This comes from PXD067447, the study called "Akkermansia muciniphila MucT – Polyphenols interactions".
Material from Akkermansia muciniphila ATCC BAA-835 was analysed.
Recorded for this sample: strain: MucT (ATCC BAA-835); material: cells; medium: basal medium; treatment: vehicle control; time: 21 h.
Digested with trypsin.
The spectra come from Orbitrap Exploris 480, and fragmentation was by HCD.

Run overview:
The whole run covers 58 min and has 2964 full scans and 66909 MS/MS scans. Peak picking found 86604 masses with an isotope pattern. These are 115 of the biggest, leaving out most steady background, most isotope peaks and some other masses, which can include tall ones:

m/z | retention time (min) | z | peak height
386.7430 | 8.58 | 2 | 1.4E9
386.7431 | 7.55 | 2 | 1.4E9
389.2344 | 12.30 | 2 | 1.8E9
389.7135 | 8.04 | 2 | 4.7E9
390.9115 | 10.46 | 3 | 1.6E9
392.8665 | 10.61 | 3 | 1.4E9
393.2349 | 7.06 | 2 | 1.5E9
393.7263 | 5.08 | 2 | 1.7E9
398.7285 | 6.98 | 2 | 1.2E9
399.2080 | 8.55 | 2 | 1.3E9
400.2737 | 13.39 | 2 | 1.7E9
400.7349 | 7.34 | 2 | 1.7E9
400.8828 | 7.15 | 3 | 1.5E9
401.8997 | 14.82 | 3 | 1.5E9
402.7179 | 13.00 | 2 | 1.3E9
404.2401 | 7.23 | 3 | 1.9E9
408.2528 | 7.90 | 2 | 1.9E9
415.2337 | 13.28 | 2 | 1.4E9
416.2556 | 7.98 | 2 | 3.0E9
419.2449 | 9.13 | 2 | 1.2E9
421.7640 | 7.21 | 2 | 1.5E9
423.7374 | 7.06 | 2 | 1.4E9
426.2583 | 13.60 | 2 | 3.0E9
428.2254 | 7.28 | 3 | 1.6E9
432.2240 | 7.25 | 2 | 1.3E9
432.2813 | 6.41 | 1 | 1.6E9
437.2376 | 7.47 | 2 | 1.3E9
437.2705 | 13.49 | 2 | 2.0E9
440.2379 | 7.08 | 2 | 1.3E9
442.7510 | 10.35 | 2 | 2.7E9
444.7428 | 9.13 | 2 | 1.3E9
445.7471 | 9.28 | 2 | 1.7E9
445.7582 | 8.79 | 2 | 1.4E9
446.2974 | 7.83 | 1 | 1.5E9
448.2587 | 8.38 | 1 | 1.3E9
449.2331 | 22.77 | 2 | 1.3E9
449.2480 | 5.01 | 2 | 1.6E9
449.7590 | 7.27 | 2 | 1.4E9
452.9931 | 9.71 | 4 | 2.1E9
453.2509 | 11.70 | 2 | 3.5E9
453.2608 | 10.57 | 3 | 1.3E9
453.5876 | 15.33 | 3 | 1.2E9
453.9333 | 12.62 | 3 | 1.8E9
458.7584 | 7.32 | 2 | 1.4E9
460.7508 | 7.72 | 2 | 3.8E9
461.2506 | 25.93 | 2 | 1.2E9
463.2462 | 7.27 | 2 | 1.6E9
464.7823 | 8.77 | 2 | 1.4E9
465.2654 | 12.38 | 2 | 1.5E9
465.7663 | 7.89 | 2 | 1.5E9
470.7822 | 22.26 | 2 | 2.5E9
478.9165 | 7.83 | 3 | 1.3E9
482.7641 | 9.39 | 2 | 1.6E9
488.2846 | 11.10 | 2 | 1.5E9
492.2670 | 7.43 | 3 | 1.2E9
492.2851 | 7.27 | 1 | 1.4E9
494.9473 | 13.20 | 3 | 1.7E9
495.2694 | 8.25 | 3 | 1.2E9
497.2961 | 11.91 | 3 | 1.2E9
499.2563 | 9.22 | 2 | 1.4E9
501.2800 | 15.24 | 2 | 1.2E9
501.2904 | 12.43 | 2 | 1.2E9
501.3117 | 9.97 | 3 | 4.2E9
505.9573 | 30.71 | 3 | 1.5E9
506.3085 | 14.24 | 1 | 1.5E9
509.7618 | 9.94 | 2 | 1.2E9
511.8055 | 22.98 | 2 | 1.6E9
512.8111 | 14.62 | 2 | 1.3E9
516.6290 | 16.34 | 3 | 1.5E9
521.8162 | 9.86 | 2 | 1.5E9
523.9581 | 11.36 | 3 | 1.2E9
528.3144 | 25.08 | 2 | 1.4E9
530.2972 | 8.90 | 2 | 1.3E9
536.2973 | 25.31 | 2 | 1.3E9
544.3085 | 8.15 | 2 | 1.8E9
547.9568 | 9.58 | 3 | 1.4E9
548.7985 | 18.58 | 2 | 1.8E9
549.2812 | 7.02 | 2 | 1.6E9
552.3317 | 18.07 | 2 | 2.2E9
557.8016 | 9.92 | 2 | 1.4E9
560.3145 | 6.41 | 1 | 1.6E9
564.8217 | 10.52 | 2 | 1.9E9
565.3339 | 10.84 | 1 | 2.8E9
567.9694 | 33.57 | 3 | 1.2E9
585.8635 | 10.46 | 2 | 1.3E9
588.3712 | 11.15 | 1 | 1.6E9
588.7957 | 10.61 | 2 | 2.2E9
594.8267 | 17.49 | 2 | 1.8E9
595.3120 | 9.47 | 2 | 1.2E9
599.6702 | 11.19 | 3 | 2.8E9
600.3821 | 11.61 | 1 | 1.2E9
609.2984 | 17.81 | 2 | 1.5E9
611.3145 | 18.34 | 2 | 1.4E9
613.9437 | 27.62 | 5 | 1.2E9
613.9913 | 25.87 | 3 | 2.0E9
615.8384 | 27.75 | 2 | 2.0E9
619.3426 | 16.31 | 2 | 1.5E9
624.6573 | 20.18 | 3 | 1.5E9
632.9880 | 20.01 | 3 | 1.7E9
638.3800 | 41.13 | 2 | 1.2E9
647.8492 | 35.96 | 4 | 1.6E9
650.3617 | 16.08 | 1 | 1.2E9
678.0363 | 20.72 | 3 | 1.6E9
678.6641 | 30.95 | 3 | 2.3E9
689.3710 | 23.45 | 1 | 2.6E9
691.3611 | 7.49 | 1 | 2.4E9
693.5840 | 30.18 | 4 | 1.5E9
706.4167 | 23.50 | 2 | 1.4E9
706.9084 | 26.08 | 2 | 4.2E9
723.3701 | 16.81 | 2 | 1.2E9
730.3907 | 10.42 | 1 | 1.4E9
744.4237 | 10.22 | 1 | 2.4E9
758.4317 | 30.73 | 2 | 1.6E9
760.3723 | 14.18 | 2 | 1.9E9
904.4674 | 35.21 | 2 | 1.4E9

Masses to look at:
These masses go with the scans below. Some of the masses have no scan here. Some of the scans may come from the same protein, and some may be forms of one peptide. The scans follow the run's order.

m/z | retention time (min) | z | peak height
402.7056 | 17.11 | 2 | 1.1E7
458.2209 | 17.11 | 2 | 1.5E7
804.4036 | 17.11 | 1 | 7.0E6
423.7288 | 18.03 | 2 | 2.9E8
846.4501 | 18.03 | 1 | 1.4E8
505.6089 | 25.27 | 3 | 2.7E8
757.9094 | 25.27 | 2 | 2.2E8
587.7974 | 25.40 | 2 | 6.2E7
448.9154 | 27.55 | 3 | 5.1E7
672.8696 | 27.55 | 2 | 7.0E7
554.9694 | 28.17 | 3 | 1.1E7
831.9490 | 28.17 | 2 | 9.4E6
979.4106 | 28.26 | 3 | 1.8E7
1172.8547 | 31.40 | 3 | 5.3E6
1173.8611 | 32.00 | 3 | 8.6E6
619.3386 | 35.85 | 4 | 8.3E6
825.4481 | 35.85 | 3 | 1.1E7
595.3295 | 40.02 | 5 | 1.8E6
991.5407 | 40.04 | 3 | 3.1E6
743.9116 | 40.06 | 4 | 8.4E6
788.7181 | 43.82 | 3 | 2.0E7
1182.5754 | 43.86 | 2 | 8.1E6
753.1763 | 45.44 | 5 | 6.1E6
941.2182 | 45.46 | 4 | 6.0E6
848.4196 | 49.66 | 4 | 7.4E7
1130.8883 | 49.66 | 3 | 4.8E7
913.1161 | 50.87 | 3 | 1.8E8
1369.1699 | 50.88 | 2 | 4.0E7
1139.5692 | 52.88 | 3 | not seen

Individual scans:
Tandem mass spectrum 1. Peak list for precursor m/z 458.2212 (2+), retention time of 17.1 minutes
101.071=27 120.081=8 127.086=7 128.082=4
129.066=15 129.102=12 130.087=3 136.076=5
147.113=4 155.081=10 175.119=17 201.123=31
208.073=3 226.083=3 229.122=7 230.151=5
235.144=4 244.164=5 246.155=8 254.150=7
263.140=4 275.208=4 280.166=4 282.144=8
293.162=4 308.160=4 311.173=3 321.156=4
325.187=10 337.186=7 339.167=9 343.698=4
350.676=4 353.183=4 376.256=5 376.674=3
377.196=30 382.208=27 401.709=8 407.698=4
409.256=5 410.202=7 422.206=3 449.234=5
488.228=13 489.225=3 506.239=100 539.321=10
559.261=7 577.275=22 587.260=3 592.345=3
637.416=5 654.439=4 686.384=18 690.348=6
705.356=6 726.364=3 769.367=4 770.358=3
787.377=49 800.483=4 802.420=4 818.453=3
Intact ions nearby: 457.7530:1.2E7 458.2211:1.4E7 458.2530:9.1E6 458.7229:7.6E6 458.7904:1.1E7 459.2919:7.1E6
Candidate: GAN(-17.03)LAEMAR
Confidence: more likely than not
Source protein: Pyruvate, phosphate dikinase (Amuc_1974, B2UNS1), if the peptide is right
Explained peaks: {"175.12": "y1", "246.16": "y2", "377.20": "y3", "506.24": "y4", "577.28": "y5", "787.38": "y7", "129.07": "b2", "226.08": "b3", "339.17": "b4", "410.20": "b5", "488.23": "y4-H2O", "559.26": "y5-H2O", "769.37": "y7-H2O", "208.07": "b3-H2O", "321.16": "b4-H2O", "101.07": "a2", "311.17": "a4", "382.21": "a5", "282.14": "AN(-17.03)L internal", "353.18": "AN(-17.03)LA internal"}

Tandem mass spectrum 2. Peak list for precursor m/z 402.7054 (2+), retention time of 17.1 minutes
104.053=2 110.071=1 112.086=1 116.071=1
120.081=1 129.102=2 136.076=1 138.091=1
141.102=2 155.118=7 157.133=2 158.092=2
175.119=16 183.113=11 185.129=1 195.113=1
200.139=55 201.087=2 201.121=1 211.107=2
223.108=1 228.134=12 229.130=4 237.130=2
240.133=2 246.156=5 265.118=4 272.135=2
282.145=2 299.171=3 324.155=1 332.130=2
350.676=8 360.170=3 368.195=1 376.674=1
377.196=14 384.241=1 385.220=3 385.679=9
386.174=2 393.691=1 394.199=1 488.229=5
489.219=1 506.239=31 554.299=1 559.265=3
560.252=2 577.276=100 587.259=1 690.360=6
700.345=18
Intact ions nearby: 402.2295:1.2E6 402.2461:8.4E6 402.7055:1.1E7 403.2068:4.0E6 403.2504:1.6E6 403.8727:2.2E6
Candidate: NLAEMAR
Confidence: almost certain
Source protein: Pyruvate, phosphate dikinase (Amuc_1974, B2UNS1)
Explained peaks: {"175.12": "y1", "246.16": "y2", "377.20": "y3", "506.24": "y4", "577.28": "y5", "690.36": "y6", "228.13": "b2", "299.17": "b3", "158.09": "y1-NH3", "229.13": "y2-NH3", "360.17": "y3-NH3", "488.23": "y4-H2O", "560.25": "y5-NH3", "211.11": "b2-NH3", "282.15": "b3-NH3", "200.14": "a2", "157.13": "LA-CO internal", "185.13": "LA internal", "201.09": "AE internal", "332.13": "AEM internal", "104.05": "imm(M)", "112.09": "imm(R-NH3)"}

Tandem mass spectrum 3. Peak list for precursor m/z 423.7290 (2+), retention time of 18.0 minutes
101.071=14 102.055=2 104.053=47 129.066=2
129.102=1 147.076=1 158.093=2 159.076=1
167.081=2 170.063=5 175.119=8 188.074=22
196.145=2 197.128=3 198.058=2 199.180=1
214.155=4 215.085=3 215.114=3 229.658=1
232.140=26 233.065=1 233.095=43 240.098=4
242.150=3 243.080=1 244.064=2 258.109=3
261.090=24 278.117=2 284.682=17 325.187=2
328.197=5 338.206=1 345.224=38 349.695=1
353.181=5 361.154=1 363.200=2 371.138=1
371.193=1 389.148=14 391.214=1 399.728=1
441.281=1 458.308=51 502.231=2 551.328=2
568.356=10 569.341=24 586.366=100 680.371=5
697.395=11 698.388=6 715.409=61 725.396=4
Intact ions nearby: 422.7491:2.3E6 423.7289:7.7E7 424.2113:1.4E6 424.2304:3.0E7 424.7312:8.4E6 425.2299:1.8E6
Candidate: MEQILGR
Confidence: almost certain
Source protein: Pyruvate, phosphate dikinase (Amuc_1974, B2UNS1)
Explained peaks: {"175.12": "y1", "232.14": "y2", "345.22": "y3", "458.31": "y4", "229.66": "y4 2+", "586.37": "y5", "715.41": "y6", "261.09": "b2", "389.15": "b3", "502.23": "b4", "158.09": "y1-NH3", "215.11": "y2-NH3", "328.20": "y3-NH3", "441.28": "y4-NH3", "569.34": "y5-NH3", "697.40": "y6-H2O", "698.39": "y6-NH3", "349.70": "y6-NH3 2+", "243.08": "b2-H2O", "371.14": "b3-H2O", "233.10": "a2", "361.15": "a3", "214.16": "QI-CO internal", "240.10": "EQ-H2O internal", "242.15": "QI internal", "258.11": "EQ internal", "353.18": "EQI-H2O internal", "371.19": "EQI internal", "101.07": "imm(Q)", "102.06": "imm(E)", "104.05": "imm(M)"}

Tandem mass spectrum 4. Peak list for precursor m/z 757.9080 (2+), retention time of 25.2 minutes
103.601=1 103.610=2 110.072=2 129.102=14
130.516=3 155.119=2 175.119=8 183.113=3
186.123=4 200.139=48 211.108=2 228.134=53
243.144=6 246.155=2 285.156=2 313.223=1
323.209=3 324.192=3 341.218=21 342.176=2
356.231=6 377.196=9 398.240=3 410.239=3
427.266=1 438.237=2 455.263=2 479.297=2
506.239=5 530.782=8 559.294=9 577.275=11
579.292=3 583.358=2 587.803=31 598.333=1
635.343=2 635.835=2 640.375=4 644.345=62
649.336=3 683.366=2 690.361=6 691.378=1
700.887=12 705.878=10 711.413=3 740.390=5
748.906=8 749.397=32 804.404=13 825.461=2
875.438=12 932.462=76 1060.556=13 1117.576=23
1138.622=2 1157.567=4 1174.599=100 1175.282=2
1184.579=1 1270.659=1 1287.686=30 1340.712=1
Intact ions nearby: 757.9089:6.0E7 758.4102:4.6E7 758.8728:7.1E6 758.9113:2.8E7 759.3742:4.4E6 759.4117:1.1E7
Against scan 2, the neutral mass is about 710.41 Da heavier. Shared peaks include scan 2's b2, y1, y2, y3, y4, y5 and y6.
Candidate: NLLGGKGANLAEMAR
Confidence: almost certain
Source protein: Pyruvate, phosphate dikinase (Amuc_1974, B2UNS1)
Explained peaks: {"175.12": "y1", "246.16": "y2", "377.20": "y3", "506.24": "y4", "577.28": "y5", "690.36": "y6", "804.40": "y7", "875.44": "y8", "932.46": "y9", "1060.56": "y10", "530.78": "y10 2+", "1117.58": "y11", "559.29": "y11 2+", "1174.60": "y12", "587.80": "y12 2+", "1287.69": "y13", "644.35": "y13 2+", "700.89": "y14 2+", "228.13": "b2", "341.22": "b3", "398.24": "b4", "455.26": "b5", "583.36": "b6", "640.38": "b7", "711.41": "b8", "825.46": "b9", "1138.62": "b12", "1157.57": "y12-NH3", "579.29": "y12-NH3 2+", "1270.66": "y13-NH3", "635.84": "y13-NH3 2+", "211.11": "b2-NH3", "323.21": "b3-H2O", "324.19": "b3-NH3", "438.24": "b5-NH3", "200.14": "a2", "313.22": "a3", "427.27": "a5", "748.91": "prec-H2O 2+", "749.40": "prec-NH3 2+", "186.12": "GK internal", "243.14": "GGK internal", "356.23": "LGGK internal"}

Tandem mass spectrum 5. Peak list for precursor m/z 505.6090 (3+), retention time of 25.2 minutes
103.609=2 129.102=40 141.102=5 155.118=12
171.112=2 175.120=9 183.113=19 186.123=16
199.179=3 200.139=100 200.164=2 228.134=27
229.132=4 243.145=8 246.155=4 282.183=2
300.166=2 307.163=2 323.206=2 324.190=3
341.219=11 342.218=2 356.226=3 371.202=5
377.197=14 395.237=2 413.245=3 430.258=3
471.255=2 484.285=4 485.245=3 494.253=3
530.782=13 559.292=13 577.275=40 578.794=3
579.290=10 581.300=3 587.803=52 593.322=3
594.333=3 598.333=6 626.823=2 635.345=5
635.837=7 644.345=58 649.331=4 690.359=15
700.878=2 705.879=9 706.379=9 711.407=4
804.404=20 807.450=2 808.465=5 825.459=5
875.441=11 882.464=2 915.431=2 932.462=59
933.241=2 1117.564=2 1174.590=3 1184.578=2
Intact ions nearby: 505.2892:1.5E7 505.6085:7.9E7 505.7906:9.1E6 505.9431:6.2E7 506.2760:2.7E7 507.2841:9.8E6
The same neutral mass as scan 4, in a different charge state and at about the same time. The peaks in common include scan 4's y8, y9, y10 2+, y11, y11 2+, y12, y12 2+ and y13 2+.
Candidate: NLLGGKGANLAEMAR
Confidence: almost certain
Source protein: Pyruvate, phosphate dikinase (Amuc_1974, B2UNS1)
Explained peaks: {"175.12": "y1", "246.16": "y2", "377.20": "y3", "577.28": "y5", "690.36": "y6", "804.40": "y7", "875.44": "y8", "932.46": "y9", "530.78": "y10 2+", "1117.56": "y11", "559.29": "y11 2+", "1174.59": "y12", "587.80": "y12 2+", "644.35": "y13 2+", "228.13": "b2", "341.22": "b3", "711.41": "b8", "825.46": "b9", "229.13": "y2-NH3", "915.43": "y9-NH3", "578.79": "y12-H2O 2+", "579.29": "y12-NH3 2+", "635.84": "y13-NH3 2+", "323.21": "b3-H2O", "324.19": "b3-NH3", "807.45": "b9-H2O", "626.82": "b13-NH3 2+", "200.14": "a2", "171.11": "LG internal", "186.12": "GK internal", "243.15": "GGK internal", "300.17": "GGKG internal", "356.23": "LGGK internal", "371.20": "KGAN internal"}

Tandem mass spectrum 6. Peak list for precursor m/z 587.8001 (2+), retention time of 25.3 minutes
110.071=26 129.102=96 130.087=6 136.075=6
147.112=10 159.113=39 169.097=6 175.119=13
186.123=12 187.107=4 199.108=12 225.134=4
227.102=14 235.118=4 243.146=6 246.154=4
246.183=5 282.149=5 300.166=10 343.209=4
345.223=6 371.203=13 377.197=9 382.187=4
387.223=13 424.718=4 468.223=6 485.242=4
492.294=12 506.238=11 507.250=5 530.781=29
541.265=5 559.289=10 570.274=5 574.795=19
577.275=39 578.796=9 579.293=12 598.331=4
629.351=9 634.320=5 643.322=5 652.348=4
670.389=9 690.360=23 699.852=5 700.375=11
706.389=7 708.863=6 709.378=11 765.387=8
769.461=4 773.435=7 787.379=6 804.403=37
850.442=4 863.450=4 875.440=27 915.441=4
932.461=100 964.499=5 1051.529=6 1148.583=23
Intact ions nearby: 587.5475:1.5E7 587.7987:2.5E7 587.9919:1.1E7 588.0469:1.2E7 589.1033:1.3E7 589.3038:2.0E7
Compared with scan 4, the neutral mass is about 340.22 Da lighter. Recurring here: scan 4's y4, y5, y6, y7, y8, y9, y10 2+ and y11 2+. Shifted by that mass: scan 4's b6 to 243.15 (b3 here), b7 to 300.17 (b4 here), b8 to 371.20 (b5 here), b9 to 485.24 (b6 here).
Candidate: GGKGANLAEMAR
Confidence: highly likely
Source protein: Pyruvate, phosphate dikinase (Amuc_1974, B2UNS1)
Explained peaks: {"175.12": "y1", "246.15": "y2", "377.20": "y3", "506.24": "y4", "577.28": "y5", "690.36": "y6", "804.40": "y7", "875.44": "y8", "932.46": "y9", "530.78": "y10 2+", "559.29": "y11 2+", "243.15": "b3", "300.17": "b4", "371.20": "b5", "485.24": "b6", "598.33": "b7", "787.38": "y7-NH3", "915.44": "y9-NH3", "225.13": "b3-H2O", "468.22": "b6-NH3", "343.21": "a5", "578.80": "prec-H2O 2+", "579.29": "prec-NH3 2+", "186.12": "GK internal"}

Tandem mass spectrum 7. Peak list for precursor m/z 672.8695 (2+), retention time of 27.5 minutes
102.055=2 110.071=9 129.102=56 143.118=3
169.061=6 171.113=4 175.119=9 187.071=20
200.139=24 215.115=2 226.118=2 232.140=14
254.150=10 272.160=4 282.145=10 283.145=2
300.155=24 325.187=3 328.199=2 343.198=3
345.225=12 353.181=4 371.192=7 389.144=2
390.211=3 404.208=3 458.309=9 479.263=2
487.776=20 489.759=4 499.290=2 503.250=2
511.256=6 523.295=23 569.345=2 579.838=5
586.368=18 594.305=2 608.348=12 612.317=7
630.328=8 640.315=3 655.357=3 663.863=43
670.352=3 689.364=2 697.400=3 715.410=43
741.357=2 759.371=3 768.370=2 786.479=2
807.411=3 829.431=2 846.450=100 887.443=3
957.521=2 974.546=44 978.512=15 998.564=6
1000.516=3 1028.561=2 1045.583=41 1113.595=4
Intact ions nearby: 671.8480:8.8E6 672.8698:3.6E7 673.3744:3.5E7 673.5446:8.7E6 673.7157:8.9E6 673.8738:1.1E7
Compared with scan 3, the neutral mass is about 498.28 Da heavier. Shared peaks include that scan's y1, y2, y3, y4, y5 and y6. Moved by the same mass: scan 3's b2 to 759.37 (b7 here), b4 to 1000.52 (b9 here).
Candidate: EGIAKMEQILGR
Confidence: almost certain
Source protein: Pyruvate, phosphate dikinase (Amuc_1974, B2UNS1)
Explained peaks: {"175.12": "y1", "232.14": "y2", "345.23": "y3", "458.31": "y4", "586.37": "y5", "715.41": "y6", "846.45": "y7", "974.55": "y8", "487.78": "y8 2+", "1045.58": "y9", "523.30": "y9 2+", "579.84": "y10 2+", "608.35": "y11 2+", "187.07": "b2", "300.16": "b3", "371.19": "b4", "499.29": "b5", "630.33": "b6", "759.37": "b7", "1000.52": "b9", "1113.60": "b10", "215.12": "y2-NH3", "328.20": "y3-NH3", "569.35": "y5-NH3", "697.40": "y6-H2O", "829.43": "y7-NH3", "957.52": "y8-NH3", "479.26": "y8-NH3 2+", "1028.56": "y9-NH3", "169.06": "b2-H2O", "282.15": "b3-H2O", "353.18": "b4-H2O", "612.32": "b6-H2O", "741.36": "b7-H2O", "102.06": "a1", "272.16": "a3", "343.20": "a4", "663.86": "prec-H2O 2+", "143.12": "GI-CO internal", "171.11": "GI internal", "200.14": "AK internal"}

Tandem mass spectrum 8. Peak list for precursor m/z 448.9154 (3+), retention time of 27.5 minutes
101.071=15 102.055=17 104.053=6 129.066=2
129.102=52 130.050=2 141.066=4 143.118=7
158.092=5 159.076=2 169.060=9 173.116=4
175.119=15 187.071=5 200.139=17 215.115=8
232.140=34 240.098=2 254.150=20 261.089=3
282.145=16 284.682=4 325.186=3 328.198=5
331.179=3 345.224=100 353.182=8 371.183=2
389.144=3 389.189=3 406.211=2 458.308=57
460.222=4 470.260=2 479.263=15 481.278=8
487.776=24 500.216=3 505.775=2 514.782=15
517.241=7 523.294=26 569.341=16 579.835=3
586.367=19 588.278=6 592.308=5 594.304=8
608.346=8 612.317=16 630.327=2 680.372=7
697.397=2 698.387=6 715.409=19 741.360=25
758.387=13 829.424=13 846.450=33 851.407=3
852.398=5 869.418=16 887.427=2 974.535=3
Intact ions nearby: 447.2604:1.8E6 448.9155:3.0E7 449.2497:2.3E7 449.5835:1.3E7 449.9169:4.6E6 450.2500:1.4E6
The same neutral mass as scan 7, at another charge and at about the same time. The peaks in common include that scan's y5, y6, y7, y8, y8 2+, y9 2+, y10 2+ and y11 2+.
Candidate: EGIAKMEQILGR
Confidence: almost certain
Source protein: Pyruvate, phosphate dikinase (Amuc_1974, B2UNS1)
Explained peaks: {"175.12": "y1", "232.14": "y2", "345.22": "y3", "173.12": "y3 2+", "458.31": "y4", "586.37": "y5", "715.41": "y6", "846.45": "y7", "974.54": "y8", "487.78": "y8 2+", "523.29": "y9 2+", "579.84": "y10 2+", "608.35": "y11 2+", "187.07": "b2", "630.33": "b6", "887.43": "b8", "158.09": "y1-NH3", "215.12": "y2-NH3", "328.20": "y3-NH3", "569.34": "y5-NH3", "697.40": "y6-H2O", "698.39": "y6-NH3", "829.42": "y7-NH3", "479.26": "y8-NH3 2+", "514.78": "y9-NH3 2+", "169.06": "b2-H2O", "282.15": "b3-H2O", "353.18": "b4-H2O", "481.28": "b5-H2O", "612.32": "b6-H2O", "741.36": "b7-H2O", "371.18": "b7-H2O 2+", "869.42": "b8-H2O", "102.06": "a1", "159.08": "a2", "200.14": "AK internal", "261.09": "ME internal", "331.18": "AKM internal", "460.22": "AKME internal", "517.24": "KMEQ internal", "101.07": "imm(Q)", "104.05": "imm(M)"}

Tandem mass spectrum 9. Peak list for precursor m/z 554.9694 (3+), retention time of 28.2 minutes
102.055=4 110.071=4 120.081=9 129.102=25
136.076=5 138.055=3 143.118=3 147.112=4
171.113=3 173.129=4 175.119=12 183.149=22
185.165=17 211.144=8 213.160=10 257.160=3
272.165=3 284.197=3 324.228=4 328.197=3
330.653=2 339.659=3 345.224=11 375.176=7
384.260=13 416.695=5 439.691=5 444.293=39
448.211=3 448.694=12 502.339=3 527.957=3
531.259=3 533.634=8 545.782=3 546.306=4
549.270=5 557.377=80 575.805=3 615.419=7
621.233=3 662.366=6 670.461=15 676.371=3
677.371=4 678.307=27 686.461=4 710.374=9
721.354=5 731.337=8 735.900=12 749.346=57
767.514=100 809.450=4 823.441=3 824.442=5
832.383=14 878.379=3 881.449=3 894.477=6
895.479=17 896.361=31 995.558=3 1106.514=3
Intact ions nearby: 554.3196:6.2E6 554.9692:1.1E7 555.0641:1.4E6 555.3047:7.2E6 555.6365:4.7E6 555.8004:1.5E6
Candidate: KFGDTEAM(+15.99)PLLVAVR
Confidence: almost certain
Source protein: Pyruvate, phosphate dikinase (Amuc_1974, B2UNS1)
Explained peaks: {"175.12": "y1", "345.22": "y3", "444.29": "y4", "557.38": "y5", "670.46": "y6", "767.51": "y7", "384.26": "y7 2+", "549.27": "b5", "678.31": "b6", "339.66": "b6 2+", "749.35": "b7", "375.18": "b7 2+", "448.69": "b8 2+", "1106.51": "b10", "257.16": "y2-NH3", "328.20": "y3-NH3", "531.26": "b5-H2O", "330.65": "b6-H2O 2+", "731.34": "b7-H2O", "832.38": "b8-CH4SO", "878.38": "b8-H2O", "439.69": "b8-H2O 2+", "721.35": "a7", "533.63": "prec-CH4SO 3+", "143.12": "VA-CO internal", "171.11": "VA internal", "183.15": "PL-CO internal", "185.17": "LV-CO internal", "211.14": "PL internal", "213.16": "LV internal", "284.20": "LVA internal", "324.23": "PLL internal", "102.06": "imm(E)", "120.08": "imm(F)"}

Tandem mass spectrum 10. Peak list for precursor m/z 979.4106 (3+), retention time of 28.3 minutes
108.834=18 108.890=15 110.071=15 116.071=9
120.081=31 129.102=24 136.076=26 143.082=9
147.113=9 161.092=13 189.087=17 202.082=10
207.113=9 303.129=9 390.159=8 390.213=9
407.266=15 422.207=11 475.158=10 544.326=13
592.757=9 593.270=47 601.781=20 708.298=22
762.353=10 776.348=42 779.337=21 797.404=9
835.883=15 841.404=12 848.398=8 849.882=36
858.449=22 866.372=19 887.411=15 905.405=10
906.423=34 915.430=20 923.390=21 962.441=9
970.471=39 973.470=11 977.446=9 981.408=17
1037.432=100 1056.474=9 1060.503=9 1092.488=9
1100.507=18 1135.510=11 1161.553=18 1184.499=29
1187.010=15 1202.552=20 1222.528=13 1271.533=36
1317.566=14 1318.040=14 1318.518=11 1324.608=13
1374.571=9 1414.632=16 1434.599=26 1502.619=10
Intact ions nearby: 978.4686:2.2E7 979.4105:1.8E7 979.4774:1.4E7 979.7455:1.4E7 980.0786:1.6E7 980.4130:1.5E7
Candidate: STNSCACSASTDKFVYSFGGGSADGNGSMK
Confidence: almost certain
Source protein: Pyruvate, phosphate dikinase (Amuc_1974, B2UNS1)
Explained peaks: {"147.11": "y1", "422.21": "y4", "593.27": "y6", "708.30": "y7", "779.34": "y8", "866.37": "y9", "923.39": "y10", "1037.43": "y12", "1184.50": "y13", "592.76": "y13 2+", "1271.53": "y14", "1434.60": "y15", "962.44": "y19 2+", "1056.47": "y21 2+", "1135.51": "y23 2+", "1187.01": "y24 2+", "1222.53": "y25 2+", "1317.57": "y27 2+", "1374.57": "y28 2+", "189.09": "b2", "303.13": "b3", "390.16": "b4", "1502.62": "b15", "129.10": "y1-H2O", "475.16": "b5-H2O", "161.09": "a2", "202.08": "NS internal", "120.08": "imm(F)", "136.08": "imm(Y)"}

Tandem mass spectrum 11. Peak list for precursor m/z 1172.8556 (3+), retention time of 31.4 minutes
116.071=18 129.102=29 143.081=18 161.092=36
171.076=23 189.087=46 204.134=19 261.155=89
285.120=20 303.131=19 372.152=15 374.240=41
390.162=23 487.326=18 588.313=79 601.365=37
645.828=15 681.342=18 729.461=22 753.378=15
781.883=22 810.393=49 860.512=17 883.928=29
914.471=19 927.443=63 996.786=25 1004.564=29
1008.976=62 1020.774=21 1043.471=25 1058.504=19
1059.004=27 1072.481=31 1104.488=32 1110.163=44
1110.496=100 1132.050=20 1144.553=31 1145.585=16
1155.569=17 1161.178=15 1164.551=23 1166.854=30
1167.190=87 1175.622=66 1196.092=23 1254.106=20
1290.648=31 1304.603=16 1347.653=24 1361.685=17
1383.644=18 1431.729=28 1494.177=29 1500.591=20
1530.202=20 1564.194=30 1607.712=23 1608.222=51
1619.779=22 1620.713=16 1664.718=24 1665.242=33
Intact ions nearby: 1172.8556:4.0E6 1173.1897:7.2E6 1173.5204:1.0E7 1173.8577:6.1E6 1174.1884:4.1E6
Candidate: not identified

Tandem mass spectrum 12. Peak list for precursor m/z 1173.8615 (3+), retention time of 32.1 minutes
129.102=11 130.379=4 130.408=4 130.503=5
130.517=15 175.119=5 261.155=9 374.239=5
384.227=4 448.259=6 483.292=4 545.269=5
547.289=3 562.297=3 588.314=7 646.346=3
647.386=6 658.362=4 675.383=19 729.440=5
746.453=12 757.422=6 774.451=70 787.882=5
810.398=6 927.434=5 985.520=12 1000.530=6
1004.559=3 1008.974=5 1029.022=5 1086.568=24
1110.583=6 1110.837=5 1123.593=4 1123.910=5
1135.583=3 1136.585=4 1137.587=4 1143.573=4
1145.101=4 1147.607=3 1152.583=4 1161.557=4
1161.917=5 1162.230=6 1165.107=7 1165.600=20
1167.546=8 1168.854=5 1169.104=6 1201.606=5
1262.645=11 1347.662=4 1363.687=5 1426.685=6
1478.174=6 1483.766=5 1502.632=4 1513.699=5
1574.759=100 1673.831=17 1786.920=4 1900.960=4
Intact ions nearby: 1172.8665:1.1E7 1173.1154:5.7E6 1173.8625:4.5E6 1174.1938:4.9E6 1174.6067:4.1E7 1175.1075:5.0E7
Candidate: STNSCACSASTDKFVYSFGGGSADGNGSMKNLLGGK picked at isotope +1
Confidence: highly likely
Source protein: Pyruvate, phosphate dikinase (Amuc_1974, B2UNS1)
Explained peaks: {"261.16": "y3", "374.24": "y4", "1004.56": "y10", "588.31": "y12 2+", "810.40": "y18 2+", "927.43": "y20 2+", "1008.97": "y21 2+", "1347.66": "y27 2+", "1426.69": "y29 2+", "1478.17": "y30 2+", "1513.70": "y31 2+", "1110.84": "y34 3+", "1502.63": "b15", "129.10": "y1-H2O"}

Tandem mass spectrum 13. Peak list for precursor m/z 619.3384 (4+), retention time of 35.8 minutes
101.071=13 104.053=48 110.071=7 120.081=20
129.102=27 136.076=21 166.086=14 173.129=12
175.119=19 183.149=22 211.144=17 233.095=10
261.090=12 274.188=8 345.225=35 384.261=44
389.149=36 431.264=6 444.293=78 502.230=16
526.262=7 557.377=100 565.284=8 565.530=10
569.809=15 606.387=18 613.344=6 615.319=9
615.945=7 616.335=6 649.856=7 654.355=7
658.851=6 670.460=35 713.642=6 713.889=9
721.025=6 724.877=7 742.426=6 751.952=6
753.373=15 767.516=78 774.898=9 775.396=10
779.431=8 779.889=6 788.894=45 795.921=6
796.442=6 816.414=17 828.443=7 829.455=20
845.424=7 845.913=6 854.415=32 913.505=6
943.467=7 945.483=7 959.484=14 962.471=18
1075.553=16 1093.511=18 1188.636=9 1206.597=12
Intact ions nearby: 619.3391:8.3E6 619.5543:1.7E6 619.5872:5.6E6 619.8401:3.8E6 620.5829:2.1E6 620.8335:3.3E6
Relative to scan 3, this peptide measures about 1627.88 Da heavier. The peaks in common include that scan's b2, b3, b4 and y1.
Candidate: MEQILGRKFGDTEAMPLLVAVR
Confidence: almost certain
Source protein: Pyruvate, phosphate dikinase (Amuc_1974, B2UNS1)
Explained peaks: {"175.12": "y1", "274.19": "y2", "345.23": "y3", "444.29": "y4", "557.38": "y5", "670.46": "y6", "767.52": "y7", "384.26": "y7 2+", "261.09": "b2", "389.15": "b3", "502.23": "b4", "615.32": "b5", "828.44": "b7", "753.37": "b13 2+", "788.89": "b14 2+", "526.26": "b14 3+", "854.42": "b15 2+", "959.48": "b17 2+", "779.89": "b14-H2O 2+", "233.10": "a2", "183.15": "PL-CO internal", "211.14": "PL internal", "101.07": "imm(Q)", "104.05": "imm(M)", "120.08": "imm(F)"}

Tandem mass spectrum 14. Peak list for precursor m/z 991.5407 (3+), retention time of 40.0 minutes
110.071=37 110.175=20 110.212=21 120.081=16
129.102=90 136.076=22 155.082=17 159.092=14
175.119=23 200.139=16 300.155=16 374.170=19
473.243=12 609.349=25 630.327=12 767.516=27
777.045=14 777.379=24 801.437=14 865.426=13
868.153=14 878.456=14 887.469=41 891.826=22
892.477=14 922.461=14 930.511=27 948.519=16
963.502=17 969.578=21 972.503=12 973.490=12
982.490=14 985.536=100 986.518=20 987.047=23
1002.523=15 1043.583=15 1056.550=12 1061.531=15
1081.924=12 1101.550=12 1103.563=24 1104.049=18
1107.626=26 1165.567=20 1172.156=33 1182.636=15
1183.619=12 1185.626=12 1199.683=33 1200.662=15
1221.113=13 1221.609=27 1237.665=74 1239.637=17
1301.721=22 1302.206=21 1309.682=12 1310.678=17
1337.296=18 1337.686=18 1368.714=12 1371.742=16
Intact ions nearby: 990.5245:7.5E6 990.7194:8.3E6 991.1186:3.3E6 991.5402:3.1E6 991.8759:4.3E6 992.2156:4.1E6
Against scan 13, this peptide measures about 498.28 Da heavier. The peaks in common include scan 13's y1 and y7. Moved by the same mass, divided by the ion's charge: that scan's b13 2+ to 1002.52 (b18 2+ here), b15 2+ to 1103.56 (b20 2+ here).
Candidate: EGIAKMEQILGRKFGDTEAMPLLVAVR
Confidence: almost certain
Source protein: Pyruvate, phosphate dikinase (Amuc_1974, B2UNS1)
Explained peaks: {"175.12": "y1", "767.52": "y7", "969.58": "y9", "1199.68": "y11", "1371.74": "y13", "930.51": "y17 2+", "987.05": "y18 2+", "1043.58": "y19 2+", "1107.63": "y20 2+", "1172.16": "y21 2+", "1237.67": "y22 2+", "1301.72": "y23 2+", "891.83": "y24 3+", "300.16": "b3", "630.33": "b6", "801.44": "b14 2+", "887.47": "b16 2+", "1002.52": "b18 2+", "1103.56": "b20 2+", "1182.64": "y11-NH3", "982.49": "b9-H2O", "1309.68": "b12-NH3", "878.46": "b16-H2O 2+", "985.54": "prec-H2O 3+", "200.14": "AK internal", "120.08": "imm(F)", "1310.68": "b12-NH3 isotope"}

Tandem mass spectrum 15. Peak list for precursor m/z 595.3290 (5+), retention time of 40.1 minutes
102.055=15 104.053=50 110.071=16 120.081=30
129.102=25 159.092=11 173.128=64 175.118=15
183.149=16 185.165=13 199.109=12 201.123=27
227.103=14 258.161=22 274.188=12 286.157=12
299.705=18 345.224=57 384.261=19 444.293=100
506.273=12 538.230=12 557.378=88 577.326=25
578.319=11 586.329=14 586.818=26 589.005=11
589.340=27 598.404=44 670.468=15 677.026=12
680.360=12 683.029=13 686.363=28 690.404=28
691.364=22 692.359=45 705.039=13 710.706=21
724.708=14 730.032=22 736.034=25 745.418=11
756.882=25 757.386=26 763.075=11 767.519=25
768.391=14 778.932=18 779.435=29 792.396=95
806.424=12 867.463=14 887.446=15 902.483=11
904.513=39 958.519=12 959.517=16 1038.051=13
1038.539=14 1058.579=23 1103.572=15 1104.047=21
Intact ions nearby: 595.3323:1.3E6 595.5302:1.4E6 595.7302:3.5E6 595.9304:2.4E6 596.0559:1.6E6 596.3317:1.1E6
The same neutral mass as scan 14, in a different charge state and at about the same time. Shared peaks include that scan's b20 2+, y1 and y7.
Candidate: EGIAKMEQILGRKFGDTEAMPLLVAVR
Confidence: highly likely
Source protein: Pyruvate, phosphate dikinase (Amuc_1974, B2UNS1)
Explained peaks: {"175.12": "y1", "274.19": "y2", "345.22": "y3", "444.29": "y4", "557.38": "y5", "670.47": "y6", "767.52": "y7", "384.26": "y7 2+", "686.36": "y13 2+", "887.45": "b8", "1038.05": "b19 2+", "692.36": "b19 3+", "1103.57": "b20 2+", "736.03": "b20 3+", "768.39": "b21 3+", "102.06": "a1", "104.05": "imm(M)", "120.08": "imm(F)"}

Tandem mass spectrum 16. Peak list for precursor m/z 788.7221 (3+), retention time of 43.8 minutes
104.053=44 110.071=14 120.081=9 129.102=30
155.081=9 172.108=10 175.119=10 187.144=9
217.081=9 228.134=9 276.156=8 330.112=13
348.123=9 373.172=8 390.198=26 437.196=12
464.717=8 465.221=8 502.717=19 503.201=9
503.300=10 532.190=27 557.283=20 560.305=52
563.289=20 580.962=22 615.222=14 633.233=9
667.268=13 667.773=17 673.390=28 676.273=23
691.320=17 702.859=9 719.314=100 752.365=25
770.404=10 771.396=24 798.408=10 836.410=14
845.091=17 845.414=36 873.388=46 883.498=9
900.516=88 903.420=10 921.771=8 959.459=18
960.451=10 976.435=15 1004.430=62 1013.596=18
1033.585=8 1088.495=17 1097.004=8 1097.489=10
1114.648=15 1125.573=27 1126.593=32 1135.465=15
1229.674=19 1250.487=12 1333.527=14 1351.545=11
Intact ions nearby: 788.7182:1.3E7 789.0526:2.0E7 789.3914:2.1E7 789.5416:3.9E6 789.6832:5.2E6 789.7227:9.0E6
Candidate: SGARESMPGMMDTILNLGLNEK
Confidence: highly likely
Source protein: Pyruvate, phosphate dikinase (Amuc_1974, B2UNS1)
Explained peaks: {"276.16": "y2", "390.20": "y3", "560.31": "y5", "673.39": "y6", "900.52": "y8", "1013.60": "y9", "1114.65": "y10", "1229.67": "y11", "719.31": "b7", "873.39": "b9", "437.20": "b9 2+", "1004.43": "b10", "502.72": "b10 2+", "1135.47": "b11", "1250.49": "b12", "1351.55": "b13", "676.27": "b13 2+", "129.10": "y1-H2O", "373.17": "y3-NH3", "770.40": "y7-NH3", "883.50": "y8-NH3", "1333.53": "b13-H2O", "667.27": "b13-H2O 2+", "691.32": "a7", "976.44": "a10", "155.08": "PG internal", "217.08": "ES internal", "228.13": "LN internal", "330.11": "ESM-H2O internal", "348.12": "ESM internal", "532.19": "PGMMD internal", "633.23": "PGMMDT internal", "104.05": "imm(M)", "667.77": "b13-H2O 2+ isotope"}

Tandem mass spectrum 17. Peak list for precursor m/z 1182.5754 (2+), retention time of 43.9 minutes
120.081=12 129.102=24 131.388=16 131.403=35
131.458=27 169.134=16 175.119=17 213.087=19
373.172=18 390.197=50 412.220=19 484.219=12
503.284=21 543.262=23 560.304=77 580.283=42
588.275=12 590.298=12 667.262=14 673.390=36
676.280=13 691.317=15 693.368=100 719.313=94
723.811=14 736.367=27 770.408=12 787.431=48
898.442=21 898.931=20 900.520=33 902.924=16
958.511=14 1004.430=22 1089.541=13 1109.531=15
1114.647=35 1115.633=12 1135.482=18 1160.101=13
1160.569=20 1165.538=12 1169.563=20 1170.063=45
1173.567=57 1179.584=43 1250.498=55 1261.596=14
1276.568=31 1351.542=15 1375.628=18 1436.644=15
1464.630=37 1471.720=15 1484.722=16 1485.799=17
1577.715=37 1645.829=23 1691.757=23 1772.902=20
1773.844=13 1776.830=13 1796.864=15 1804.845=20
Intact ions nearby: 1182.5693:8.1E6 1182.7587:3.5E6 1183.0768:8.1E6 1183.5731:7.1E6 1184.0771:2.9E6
Same neutral mass as scan 16, in a different charge state and at about the same time. Recurring here: scan 16's b12, b13, b13 2+, y3, y5, y6, y8 and y10.
Candidate: SGARESMPGMMDTILNLGLNEK
Confidence: almost certain
Source protein: Pyruvate, phosphate dikinase (Amuc_1974, B2UNS1)
Explained peaks: {"390.20": "y3", "503.28": "y4", "560.30": "y5", "673.39": "y6", "787.43": "y7", "900.52": "y8", "1114.65": "y10", "1645.83": "y15", "588.28": "b6", "719.31": "b7", "1004.43": "b10", "1135.48": "b11", "1250.50": "b12", "1351.54": "b13", "676.28": "b13 2+", "1464.63": "b14", "1577.72": "b15", "1691.76": "b16", "1804.85": "b17", "902.92": "b17 2+", "1109.53": "b21 2+", "129.10": "y1-H2O", "373.17": "y3-NH3", "770.41": "y7-NH3", "484.22": "b5-NH3", "723.81": "b14-H2O 2+", "691.32": "a7", "1436.64": "a14", "1173.57": "prec-H2O 2+"}

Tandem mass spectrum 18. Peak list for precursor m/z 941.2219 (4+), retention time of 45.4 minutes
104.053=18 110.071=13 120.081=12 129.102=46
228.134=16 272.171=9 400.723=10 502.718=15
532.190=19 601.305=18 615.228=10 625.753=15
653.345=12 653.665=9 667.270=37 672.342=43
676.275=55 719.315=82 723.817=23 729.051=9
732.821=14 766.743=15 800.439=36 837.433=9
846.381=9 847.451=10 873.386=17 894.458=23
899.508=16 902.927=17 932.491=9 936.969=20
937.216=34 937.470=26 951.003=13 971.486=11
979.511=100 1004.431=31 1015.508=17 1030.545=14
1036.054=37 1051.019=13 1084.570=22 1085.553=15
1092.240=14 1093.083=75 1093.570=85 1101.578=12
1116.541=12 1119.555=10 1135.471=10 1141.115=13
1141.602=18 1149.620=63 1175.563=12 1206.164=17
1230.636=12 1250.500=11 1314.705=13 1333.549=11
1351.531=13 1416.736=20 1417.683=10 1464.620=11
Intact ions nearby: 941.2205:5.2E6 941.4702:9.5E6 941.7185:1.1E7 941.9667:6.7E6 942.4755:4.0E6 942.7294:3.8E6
Relative to scan 16, the neutral mass is about 1397.71 Da heavier. The peaks in common include scan 16's b7, b9, b10, b10 2+, b11, b12, b13 and b13 2+.
Candidate: SGARESMPGMMDTILNLGLNEKSVEAMVKATNNPR
Confidence: almost certain
Source protein: Pyruvate, phosphate dikinase (Amuc_1974, B2UNS1)
Explained peaks: {"272.17": "y2", "601.31": "y5", "672.34": "y6", "800.44": "y7", "400.72": "y7 2+", "899.51": "y8", "1030.55": "y9", "1101.58": "y10", "1230.64": "y11", "1416.74": "y13", "837.43": "y15 2+", "894.46": "y16 2+", "951.00": "y17 2+", "979.51": "y18 2+", "653.35": "y18 3+", "1036.05": "y19 2+", "1093.08": "y20 2+", "729.05": "y20 3+", "1149.62": "y21 2+", "766.74": "y21 3+", "1206.16": "y22 2+", "719.32": "b7", "873.39": "b9", "1004.43": "b10", "502.72": "b10 2+", "1135.47": "b11", "1250.50": "b12", "625.75": "b12 2+", "1351.53": "b13", "676.28": "b13 2+", "1464.62": "b14", "732.82": "b14 2+", "846.38": "b16 2+", "902.93": "b17 2+", "1084.57": "y10-NH3", "1141.12": "y21-NH3 2+", "1333.55": "b13-H2O", "667.27": "b13-H2O 2+", "723.82": "b14-H2O 2+", "936.97": "prec-NH3 4+", "228.13": "LN internal", "532.19": "PGMMD internal", "104.05": "imm(M)", "937.22": "prec-NH3 4+ isotope", "937.47": "prec-NH3 4+ 2nd isotope"}

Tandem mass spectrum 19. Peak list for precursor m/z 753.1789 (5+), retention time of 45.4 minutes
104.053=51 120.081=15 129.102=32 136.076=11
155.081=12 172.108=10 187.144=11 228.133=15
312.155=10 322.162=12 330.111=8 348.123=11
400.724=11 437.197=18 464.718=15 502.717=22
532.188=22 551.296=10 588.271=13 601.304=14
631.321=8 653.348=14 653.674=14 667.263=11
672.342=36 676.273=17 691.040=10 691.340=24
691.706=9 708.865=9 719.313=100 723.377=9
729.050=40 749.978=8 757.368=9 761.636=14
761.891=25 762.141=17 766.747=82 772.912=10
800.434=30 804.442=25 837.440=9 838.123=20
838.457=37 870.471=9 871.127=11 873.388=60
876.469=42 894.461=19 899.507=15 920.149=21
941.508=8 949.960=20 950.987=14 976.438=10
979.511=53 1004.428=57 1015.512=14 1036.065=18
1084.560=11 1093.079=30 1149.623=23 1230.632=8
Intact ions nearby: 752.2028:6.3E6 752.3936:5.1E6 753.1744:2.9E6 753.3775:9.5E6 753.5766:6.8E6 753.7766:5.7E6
The same neutral mass as scan 18, in a different charge state and at about the same time. Recurring here: that scan's y17 2+, y18 2+, y18 3+, y19 2+, y20 2+, y20 3+, y21 2+ and y21 3+.
Candidate: SGARESMPGMMDTILNLGLNEKSVEAMVKATNNPR
Confidence: almost certain
Source protein: Pyruvate, phosphate dikinase (Amuc_1974, B2UNS1)
Explained peaks: {"601.30": "y5", "672.34": "y6", "800.43": "y7", "400.72": "y7 2+", "899.51": "y8", "551.30": "y10 2+", "1230.63": "y11", "708.87": "y13 2+", "772.91": "y14 2+", "837.44": "y15 2+", "894.46": "y16 2+", "950.99": "y17 2+", "979.51": "y18 2+", "653.35": "y18 3+", "1036.07": "y19 2+", "691.04": "y19 3+", "1093.08": "y20 2+", "729.05": "y20 3+", "1149.62": "y21 2+", "766.75": "y21 3+", "804.44": "y22 3+", "838.12": "y23 3+", "876.47": "y24 3+", "920.15": "y25 3+", "588.27": "b6", "719.31": "b7", "873.39": "b9", "437.20": "b9 2+", "1004.43": "b10", "502.72": "b10 2+", "676.27": "b13 2+", "1084.56": "y10-NH3", "667.26": "b13-H2O 2+", "976.44": "a10", "155.08": "PG internal", "228.13": "LN internal", "330.11": "ESM-H2O internal", "348.12": "ESM internal", "532.19": "PGMMD internal", "104.05": "imm(M)", "838.46": "y23 3+ isotope"}

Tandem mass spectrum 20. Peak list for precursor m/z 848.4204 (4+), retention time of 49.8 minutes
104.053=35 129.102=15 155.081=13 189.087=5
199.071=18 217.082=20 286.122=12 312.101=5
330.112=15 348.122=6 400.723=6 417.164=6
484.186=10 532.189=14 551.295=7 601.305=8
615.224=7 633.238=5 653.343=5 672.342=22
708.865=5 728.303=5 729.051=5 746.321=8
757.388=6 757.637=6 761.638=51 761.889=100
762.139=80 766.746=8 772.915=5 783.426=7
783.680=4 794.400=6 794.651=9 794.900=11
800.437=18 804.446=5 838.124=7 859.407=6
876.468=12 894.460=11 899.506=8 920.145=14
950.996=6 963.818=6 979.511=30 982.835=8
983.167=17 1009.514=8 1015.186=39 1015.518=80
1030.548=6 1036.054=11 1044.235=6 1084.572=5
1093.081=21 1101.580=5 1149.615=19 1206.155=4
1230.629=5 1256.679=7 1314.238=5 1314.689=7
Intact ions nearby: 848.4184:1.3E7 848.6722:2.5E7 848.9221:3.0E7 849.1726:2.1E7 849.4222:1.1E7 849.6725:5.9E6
Relative to scan 19, this peptide measures about 371.21 Da lighter. The peaks in common include that scan's y20 2+, y20 3+, y21 2+, y21 3+, y22 3+, y23 3+, y24 3+ and y25 3+. Shifted by that mass: scan 19's b10 to 633.24 (b6 here).
Candidate: ESMPGMMDTILNLGLNEKSVEAMVKATNNPR
Confidence: almost certain
Source protein: Pyruvate, phosphate dikinase (Amuc_1974, B2UNS1)
Explained peaks: {"601.31": "y5", "672.34": "y6", "800.44": "y7", "400.72": "y7 2+", "899.51": "y8", "1030.55": "y9", "1101.58": "y10", "551.30": "y10 2+", "1230.63": "y11", "708.87": "y13 2+", "772.92": "y14 2+", "894.46": "y16 2+", "951.00": "y17 2+", "979.51": "y18 2+", "653.34": "y18 3+", "1036.05": "y19 2+", "1093.08": "y20 2+", "729.05": "y20 3+", "1149.62": "y21 2+", "766.75": "y21 3+", "1206.16": "y22 2+", "804.45": "y22 3+", "1256.68": "y23 2+", "838.12": "y23 3+", "876.47": "y24 3+", "920.15": "y25 3+", "963.82": "y26 3+", "982.84": "y27 3+", "1015.19": "y28 3+", "761.64": "y28 4+", "794.40": "y29 4+", "217.08": "b2", "348.12": "b3", "633.24": "b6", "199.07": "b2-H2O", "330.11": "b3-H2O", "484.19": "b5-H2O", "615.22": "b6-H2O", "189.09": "a2", "155.08": "PG internal", "286.12": "MPG internal", "417.16": "MPGM internal", "532.19": "PGMMD internal", "104.05": "imm(M)", "761.89": "y28 4+ isotope", "762.14": "y28 4+ 2nd isotope", "794.65": "y29 4+ isotope", "794.90": "y29 4+ 2nd isotope", "983.17": "y27 3+ isotope", "1015.52": "y28 3+ isotope"}

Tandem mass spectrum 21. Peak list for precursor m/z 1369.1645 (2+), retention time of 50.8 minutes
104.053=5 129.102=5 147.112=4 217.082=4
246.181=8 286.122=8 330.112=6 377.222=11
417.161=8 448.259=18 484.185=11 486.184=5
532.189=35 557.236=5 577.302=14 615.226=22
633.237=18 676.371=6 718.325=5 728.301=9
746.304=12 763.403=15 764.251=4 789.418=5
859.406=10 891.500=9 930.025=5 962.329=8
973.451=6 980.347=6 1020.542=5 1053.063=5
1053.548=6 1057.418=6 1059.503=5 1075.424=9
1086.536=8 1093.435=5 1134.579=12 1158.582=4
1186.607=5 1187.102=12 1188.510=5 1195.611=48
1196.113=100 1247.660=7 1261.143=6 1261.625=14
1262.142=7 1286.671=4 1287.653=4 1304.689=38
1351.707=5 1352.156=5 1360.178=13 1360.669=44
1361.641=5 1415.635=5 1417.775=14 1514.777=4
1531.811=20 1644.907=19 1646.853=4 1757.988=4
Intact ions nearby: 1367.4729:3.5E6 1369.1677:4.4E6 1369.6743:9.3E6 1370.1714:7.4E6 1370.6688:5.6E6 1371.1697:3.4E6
Compared with scan 20, this peptide measures about 653.34 Da lighter. Recurring here: scan 20's b2 and b6. Shifted by that mass, divided by the ion's charge: scan 20's y11 to 577.30 (y5 here), y23 2+ to 930.03 (y17 2+ here).
Candidate: ESMPGMMDTILNLGLNEKSVEAMVK
Confidence: almost certain
Source protein: Pyruvate, phosphate dikinase (Amuc_1974, B2UNS1)
Explained peaks: {"147.11": "y1", "246.18": "y2", "377.22": "y3", "448.26": "y4", "577.30": "y5", "676.37": "y6", "763.40": "y7", "891.50": "y8", "1020.54": "y9", "1134.58": "y10", "1247.66": "y11", "1304.69": "y12", "1417.78": "y13", "1531.81": "y14", "1644.91": "y15", "1757.99": "y16", "930.03": "y17 2+", "1053.06": "y19 2+", "1195.61": "y22 2+", "1261.14": "y23 2+", "217.08": "b2", "633.24": "b6", "980.35": "b9", "1093.44": "b10", "129.10": "y1-H2O", "1286.67": "y12-H2O", "1287.65": "y12-NH3", "1514.78": "y14-NH3", "1186.61": "y22-H2O 2+", "1187.10": "y22-NH3 2+", "330.11": "b3-H2O", "484.19": "b5-H2O", "615.23": "b6-H2O", "1075.42": "b10-H2O", "1188.51": "b11-H2O", "1415.64": "b13-H2O", "1360.18": "prec-H2O 2+", "1360.67": "prec-NH3 2+", "286.12": "MPG internal", "417.16": "MPGM internal", "532.19": "PGMMD internal", "104.05": "imm(M)", "1196.11": "y22 2+ isotope"}

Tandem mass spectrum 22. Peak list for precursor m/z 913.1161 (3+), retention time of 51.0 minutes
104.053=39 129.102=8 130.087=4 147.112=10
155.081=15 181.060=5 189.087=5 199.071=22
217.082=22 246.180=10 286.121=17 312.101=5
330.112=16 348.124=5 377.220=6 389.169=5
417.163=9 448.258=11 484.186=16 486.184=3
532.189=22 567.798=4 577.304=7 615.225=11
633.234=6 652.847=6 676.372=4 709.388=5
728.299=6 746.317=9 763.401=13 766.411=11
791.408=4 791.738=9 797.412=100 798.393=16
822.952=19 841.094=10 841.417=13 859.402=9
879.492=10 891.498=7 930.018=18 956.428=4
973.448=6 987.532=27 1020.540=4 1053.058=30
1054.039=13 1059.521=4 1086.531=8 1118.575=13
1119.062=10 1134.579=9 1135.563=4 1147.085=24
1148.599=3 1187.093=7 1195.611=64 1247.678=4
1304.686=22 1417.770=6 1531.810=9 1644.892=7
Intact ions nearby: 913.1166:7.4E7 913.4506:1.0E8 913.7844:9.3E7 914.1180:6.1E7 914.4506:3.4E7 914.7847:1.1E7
Same neutral mass as scan 21, in a different charge state and at about the same time. The peaks in common include that scan's y11, y12, y13, y14, y15, y17 2+, y19 2+ and y22 2+.
Candidate: ESMPGMMDTILNLGLNEKSVEAMVK
Confidence: almost certain
Source protein: Pyruvate, phosphate dikinase (Amuc_1974, B2UNS1)
Explained peaks: {"147.11": "y1", "246.18": "y2", "377.22": "y3", "448.26": "y4", "577.30": "y5", "676.37": "y6", "763.40": "y7", "891.50": "y8", "1020.54": "y9", "1134.58": "y10", "567.80": "y10 2+", "1247.68": "y11", "1304.69": "y12", "652.85": "y12 2+", "1417.77": "y13", "709.39": "y13 2+", "1531.81": "y14", "766.41": "y14 2+", "1644.89": "y15", "822.95": "y15 2+", "879.49": "y16 2+", "930.02": "y17 2+", "987.53": "y18 2+", "1053.06": "y19 2+", "1118.58": "y20 2+", "1147.09": "y21 2+", "1195.61": "y22 2+", "797.41": "y22 3+", "217.08": "b2", "348.12": "b3", "633.23": "b6", "129.10": "y1-H2O", "130.09": "y1-NH3", "1187.09": "y22-NH3 2+", "199.07": "b2-H2O", "330.11": "b3-H2O", "484.19": "b5-H2O", "615.23": "b6-H2O", "189.09": "a2", "155.08": "PG internal", "286.12": "MPG internal", "417.16": "MPGM internal", "532.19": "PGMMD internal", "104.05": "imm(M)"}

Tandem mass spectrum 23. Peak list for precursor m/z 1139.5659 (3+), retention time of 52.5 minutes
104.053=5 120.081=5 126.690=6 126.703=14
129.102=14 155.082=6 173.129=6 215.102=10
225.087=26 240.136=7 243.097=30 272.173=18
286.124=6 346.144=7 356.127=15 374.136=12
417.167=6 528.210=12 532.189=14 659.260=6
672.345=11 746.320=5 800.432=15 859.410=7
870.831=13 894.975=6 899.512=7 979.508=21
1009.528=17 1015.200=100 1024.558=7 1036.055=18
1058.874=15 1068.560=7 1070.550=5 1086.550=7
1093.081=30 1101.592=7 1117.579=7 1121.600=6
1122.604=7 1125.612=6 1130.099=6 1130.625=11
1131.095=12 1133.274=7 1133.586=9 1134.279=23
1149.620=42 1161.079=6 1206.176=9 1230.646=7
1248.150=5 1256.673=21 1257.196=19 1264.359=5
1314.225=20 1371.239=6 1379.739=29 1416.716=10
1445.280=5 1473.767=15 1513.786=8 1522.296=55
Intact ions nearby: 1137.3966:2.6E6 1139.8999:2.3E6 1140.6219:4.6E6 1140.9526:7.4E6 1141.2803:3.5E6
Against scan 20, this peptide measures about 26.02 Da heavier. Recurring here: scan 20's y10, y11, y18 2+, y19 2+, y20 2+, y21 2+, y22 2+ and y23 2+. Moved by the same mass: that scan's b2 to 243.10, b3 to 374.14, b6 to 659.26.
Candidate: (+26.02)-ESMPGMMDTILNLGLNEKSVEAMVKATNNPR
Confidence: highly likely
Source protein: Pyruvate, phosphate dikinase (Amuc_1974, B2UNS1)
Explained peaks: {"272.17": "y2", "672.35": "y6", "800.43": "y7", "899.51": "y8", "1101.59": "y10", "1230.65": "y11", "1416.72": "y13", "979.51": "y18 2+", "1036.06": "y19 2+", "1093.08": "y20 2+", "1149.62": "y21 2+", "1206.18": "y22 2+", "1256.67": "y23 2+", "1379.74": "y25 2+", "1473.77": "y27 2+", "1522.30": "y28 2+", "1058.87": "y29 3+", "243.10": "b2", "374.14": "b3", "528.21": "b5", "659.26": "b6", "1248.15": "y23-NH3 2+", "1513.79": "y28-NH3 2+", "225.09": "b2-H2O", "356.13": "b3-H2O", "215.10": "a2", "346.14": "a3", "155.08": "PG internal", "286.12": "MPG internal", "417.17": "MPGM internal", "532.19": "PGMMD internal", "104.05": "imm(M)"}

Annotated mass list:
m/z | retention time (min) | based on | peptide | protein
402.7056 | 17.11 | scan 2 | NLAEMAR | Pyruvate, phosphate dikinase (B2UNS1)
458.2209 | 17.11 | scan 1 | GAN(-17.03)LAEMAR (uncertain) | Pyruvate, phosphate dikinase (B2UNS1), if the peptide is right
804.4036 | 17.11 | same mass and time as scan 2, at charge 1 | NLAEMAR | Pyruvate, phosphate dikinase (B2UNS1)
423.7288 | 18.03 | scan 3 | MEQILGR | Pyruvate, phosphate dikinase (B2UNS1)
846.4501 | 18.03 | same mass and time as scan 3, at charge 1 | MEQILGR | Pyruvate, phosphate dikinase (B2UNS1)
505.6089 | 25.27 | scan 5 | NLLGGKGANLAEMAR | Pyruvate, phosphate dikinase (B2UNS1)
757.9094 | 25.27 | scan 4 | NLLGGKGANLAEMAR | Pyruvate, phosphate dikinase (B2UNS1)
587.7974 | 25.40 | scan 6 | GGKGANLAEMAR | Pyruvate, phosphate dikinase (B2UNS1)
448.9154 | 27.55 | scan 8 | EGIAKMEQILGR | Pyruvate, phosphate dikinase (B2UNS1)
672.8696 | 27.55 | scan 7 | EGIAKMEQILGR | Pyruvate, phosphate dikinase (B2UNS1)
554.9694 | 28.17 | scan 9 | KFGDTEAM(+15.99)PLLVAVR | Pyruvate, phosphate dikinase (B2UNS1)
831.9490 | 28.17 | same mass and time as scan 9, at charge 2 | KFGDTEAM(+15.99)PLLVAVR | Pyruvate, phosphate dikinase (B2UNS1)
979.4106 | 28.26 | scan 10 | STNSCACSASTDKFVYSFGGGSADGNGSMK | Pyruvate, phosphate dikinase (B2UNS1)
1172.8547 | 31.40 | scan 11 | unassigned | -
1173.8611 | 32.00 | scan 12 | STNSCACSASTDKFVYSFGGGSADGNGSMKNLLGGK picked at isotope +1 | Pyruvate, phosphate dikinase (B2UNS1)
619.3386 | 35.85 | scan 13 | MEQILGRKFGDTEAMPLLVAVR | Pyruvate, phosphate dikinase (B2UNS1)
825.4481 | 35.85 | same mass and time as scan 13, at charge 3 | MEQILGRKFGDTEAMPLLVAVR | Pyruvate, phosphate dikinase (B2UNS1)
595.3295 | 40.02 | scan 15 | EGIAKMEQILGRKFGDTEAMPLLVAVR | Pyruvate, phosphate dikinase (B2UNS1)
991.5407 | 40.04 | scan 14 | EGIAKMEQILGRKFGDTEAMPLLVAVR | Pyruvate, phosphate dikinase (B2UNS1)
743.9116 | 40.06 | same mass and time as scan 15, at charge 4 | EGIAKMEQILGRKFGDTEAMPLLVAVR | Pyruvate, phosphate dikinase (B2UNS1)
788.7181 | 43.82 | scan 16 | SGARESMPGMMDTILNLGLNEK | Pyruvate, phosphate dikinase (B2UNS1)
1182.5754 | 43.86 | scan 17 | SGARESMPGMMDTILNLGLNEK | Pyruvate, phosphate dikinase (B2UNS1)
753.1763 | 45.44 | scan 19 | SGARESMPGMMDTILNLGLNEKSVEAMVKATNNPR | Pyruvate, phosphate dikinase (B2UNS1)
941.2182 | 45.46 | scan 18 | SGARESMPGMMDTILNLGLNEKSVEAMVKATNNPR | Pyruvate, phosphate dikinase (B2UNS1)
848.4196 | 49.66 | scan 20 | ESMPGMMDTILNLGLNEKSVEAMVKATNNPR | Pyruvate, phosphate dikinase (B2UNS1)
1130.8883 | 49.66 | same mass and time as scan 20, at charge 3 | ESMPGMMDTILNLGLNEKSVEAMVKATNNPR | Pyruvate, phosphate dikinase (B2UNS1)
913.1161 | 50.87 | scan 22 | ESMPGMMDTILNLGLNEKSVEAMVK | Pyruvate, phosphate dikinase (B2UNS1)
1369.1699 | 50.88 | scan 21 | ESMPGMMDTILNLGLNEKSVEAMVK | Pyruvate, phosphate dikinase (B2UNS1)
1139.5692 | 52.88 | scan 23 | (+26.02)-ESMPGMMDTILNLGLNEKSVEAMVKATNNPR | Pyruvate, phosphate dikinase (B2UNS1)

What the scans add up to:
- Scans 2, 3, 4, 5, 6, 7, 8, 9, 10, 12, 13, 14, 15, 16, 17, 18, 19, 20, 21, 22 and 23: 14 peptides of Pyruvate, phosphate dikinase (Amuc_1974, B2UNS1). These scans cover residues 2-46 and 82-143 of its 914 residues. Scan 1 may belong here too.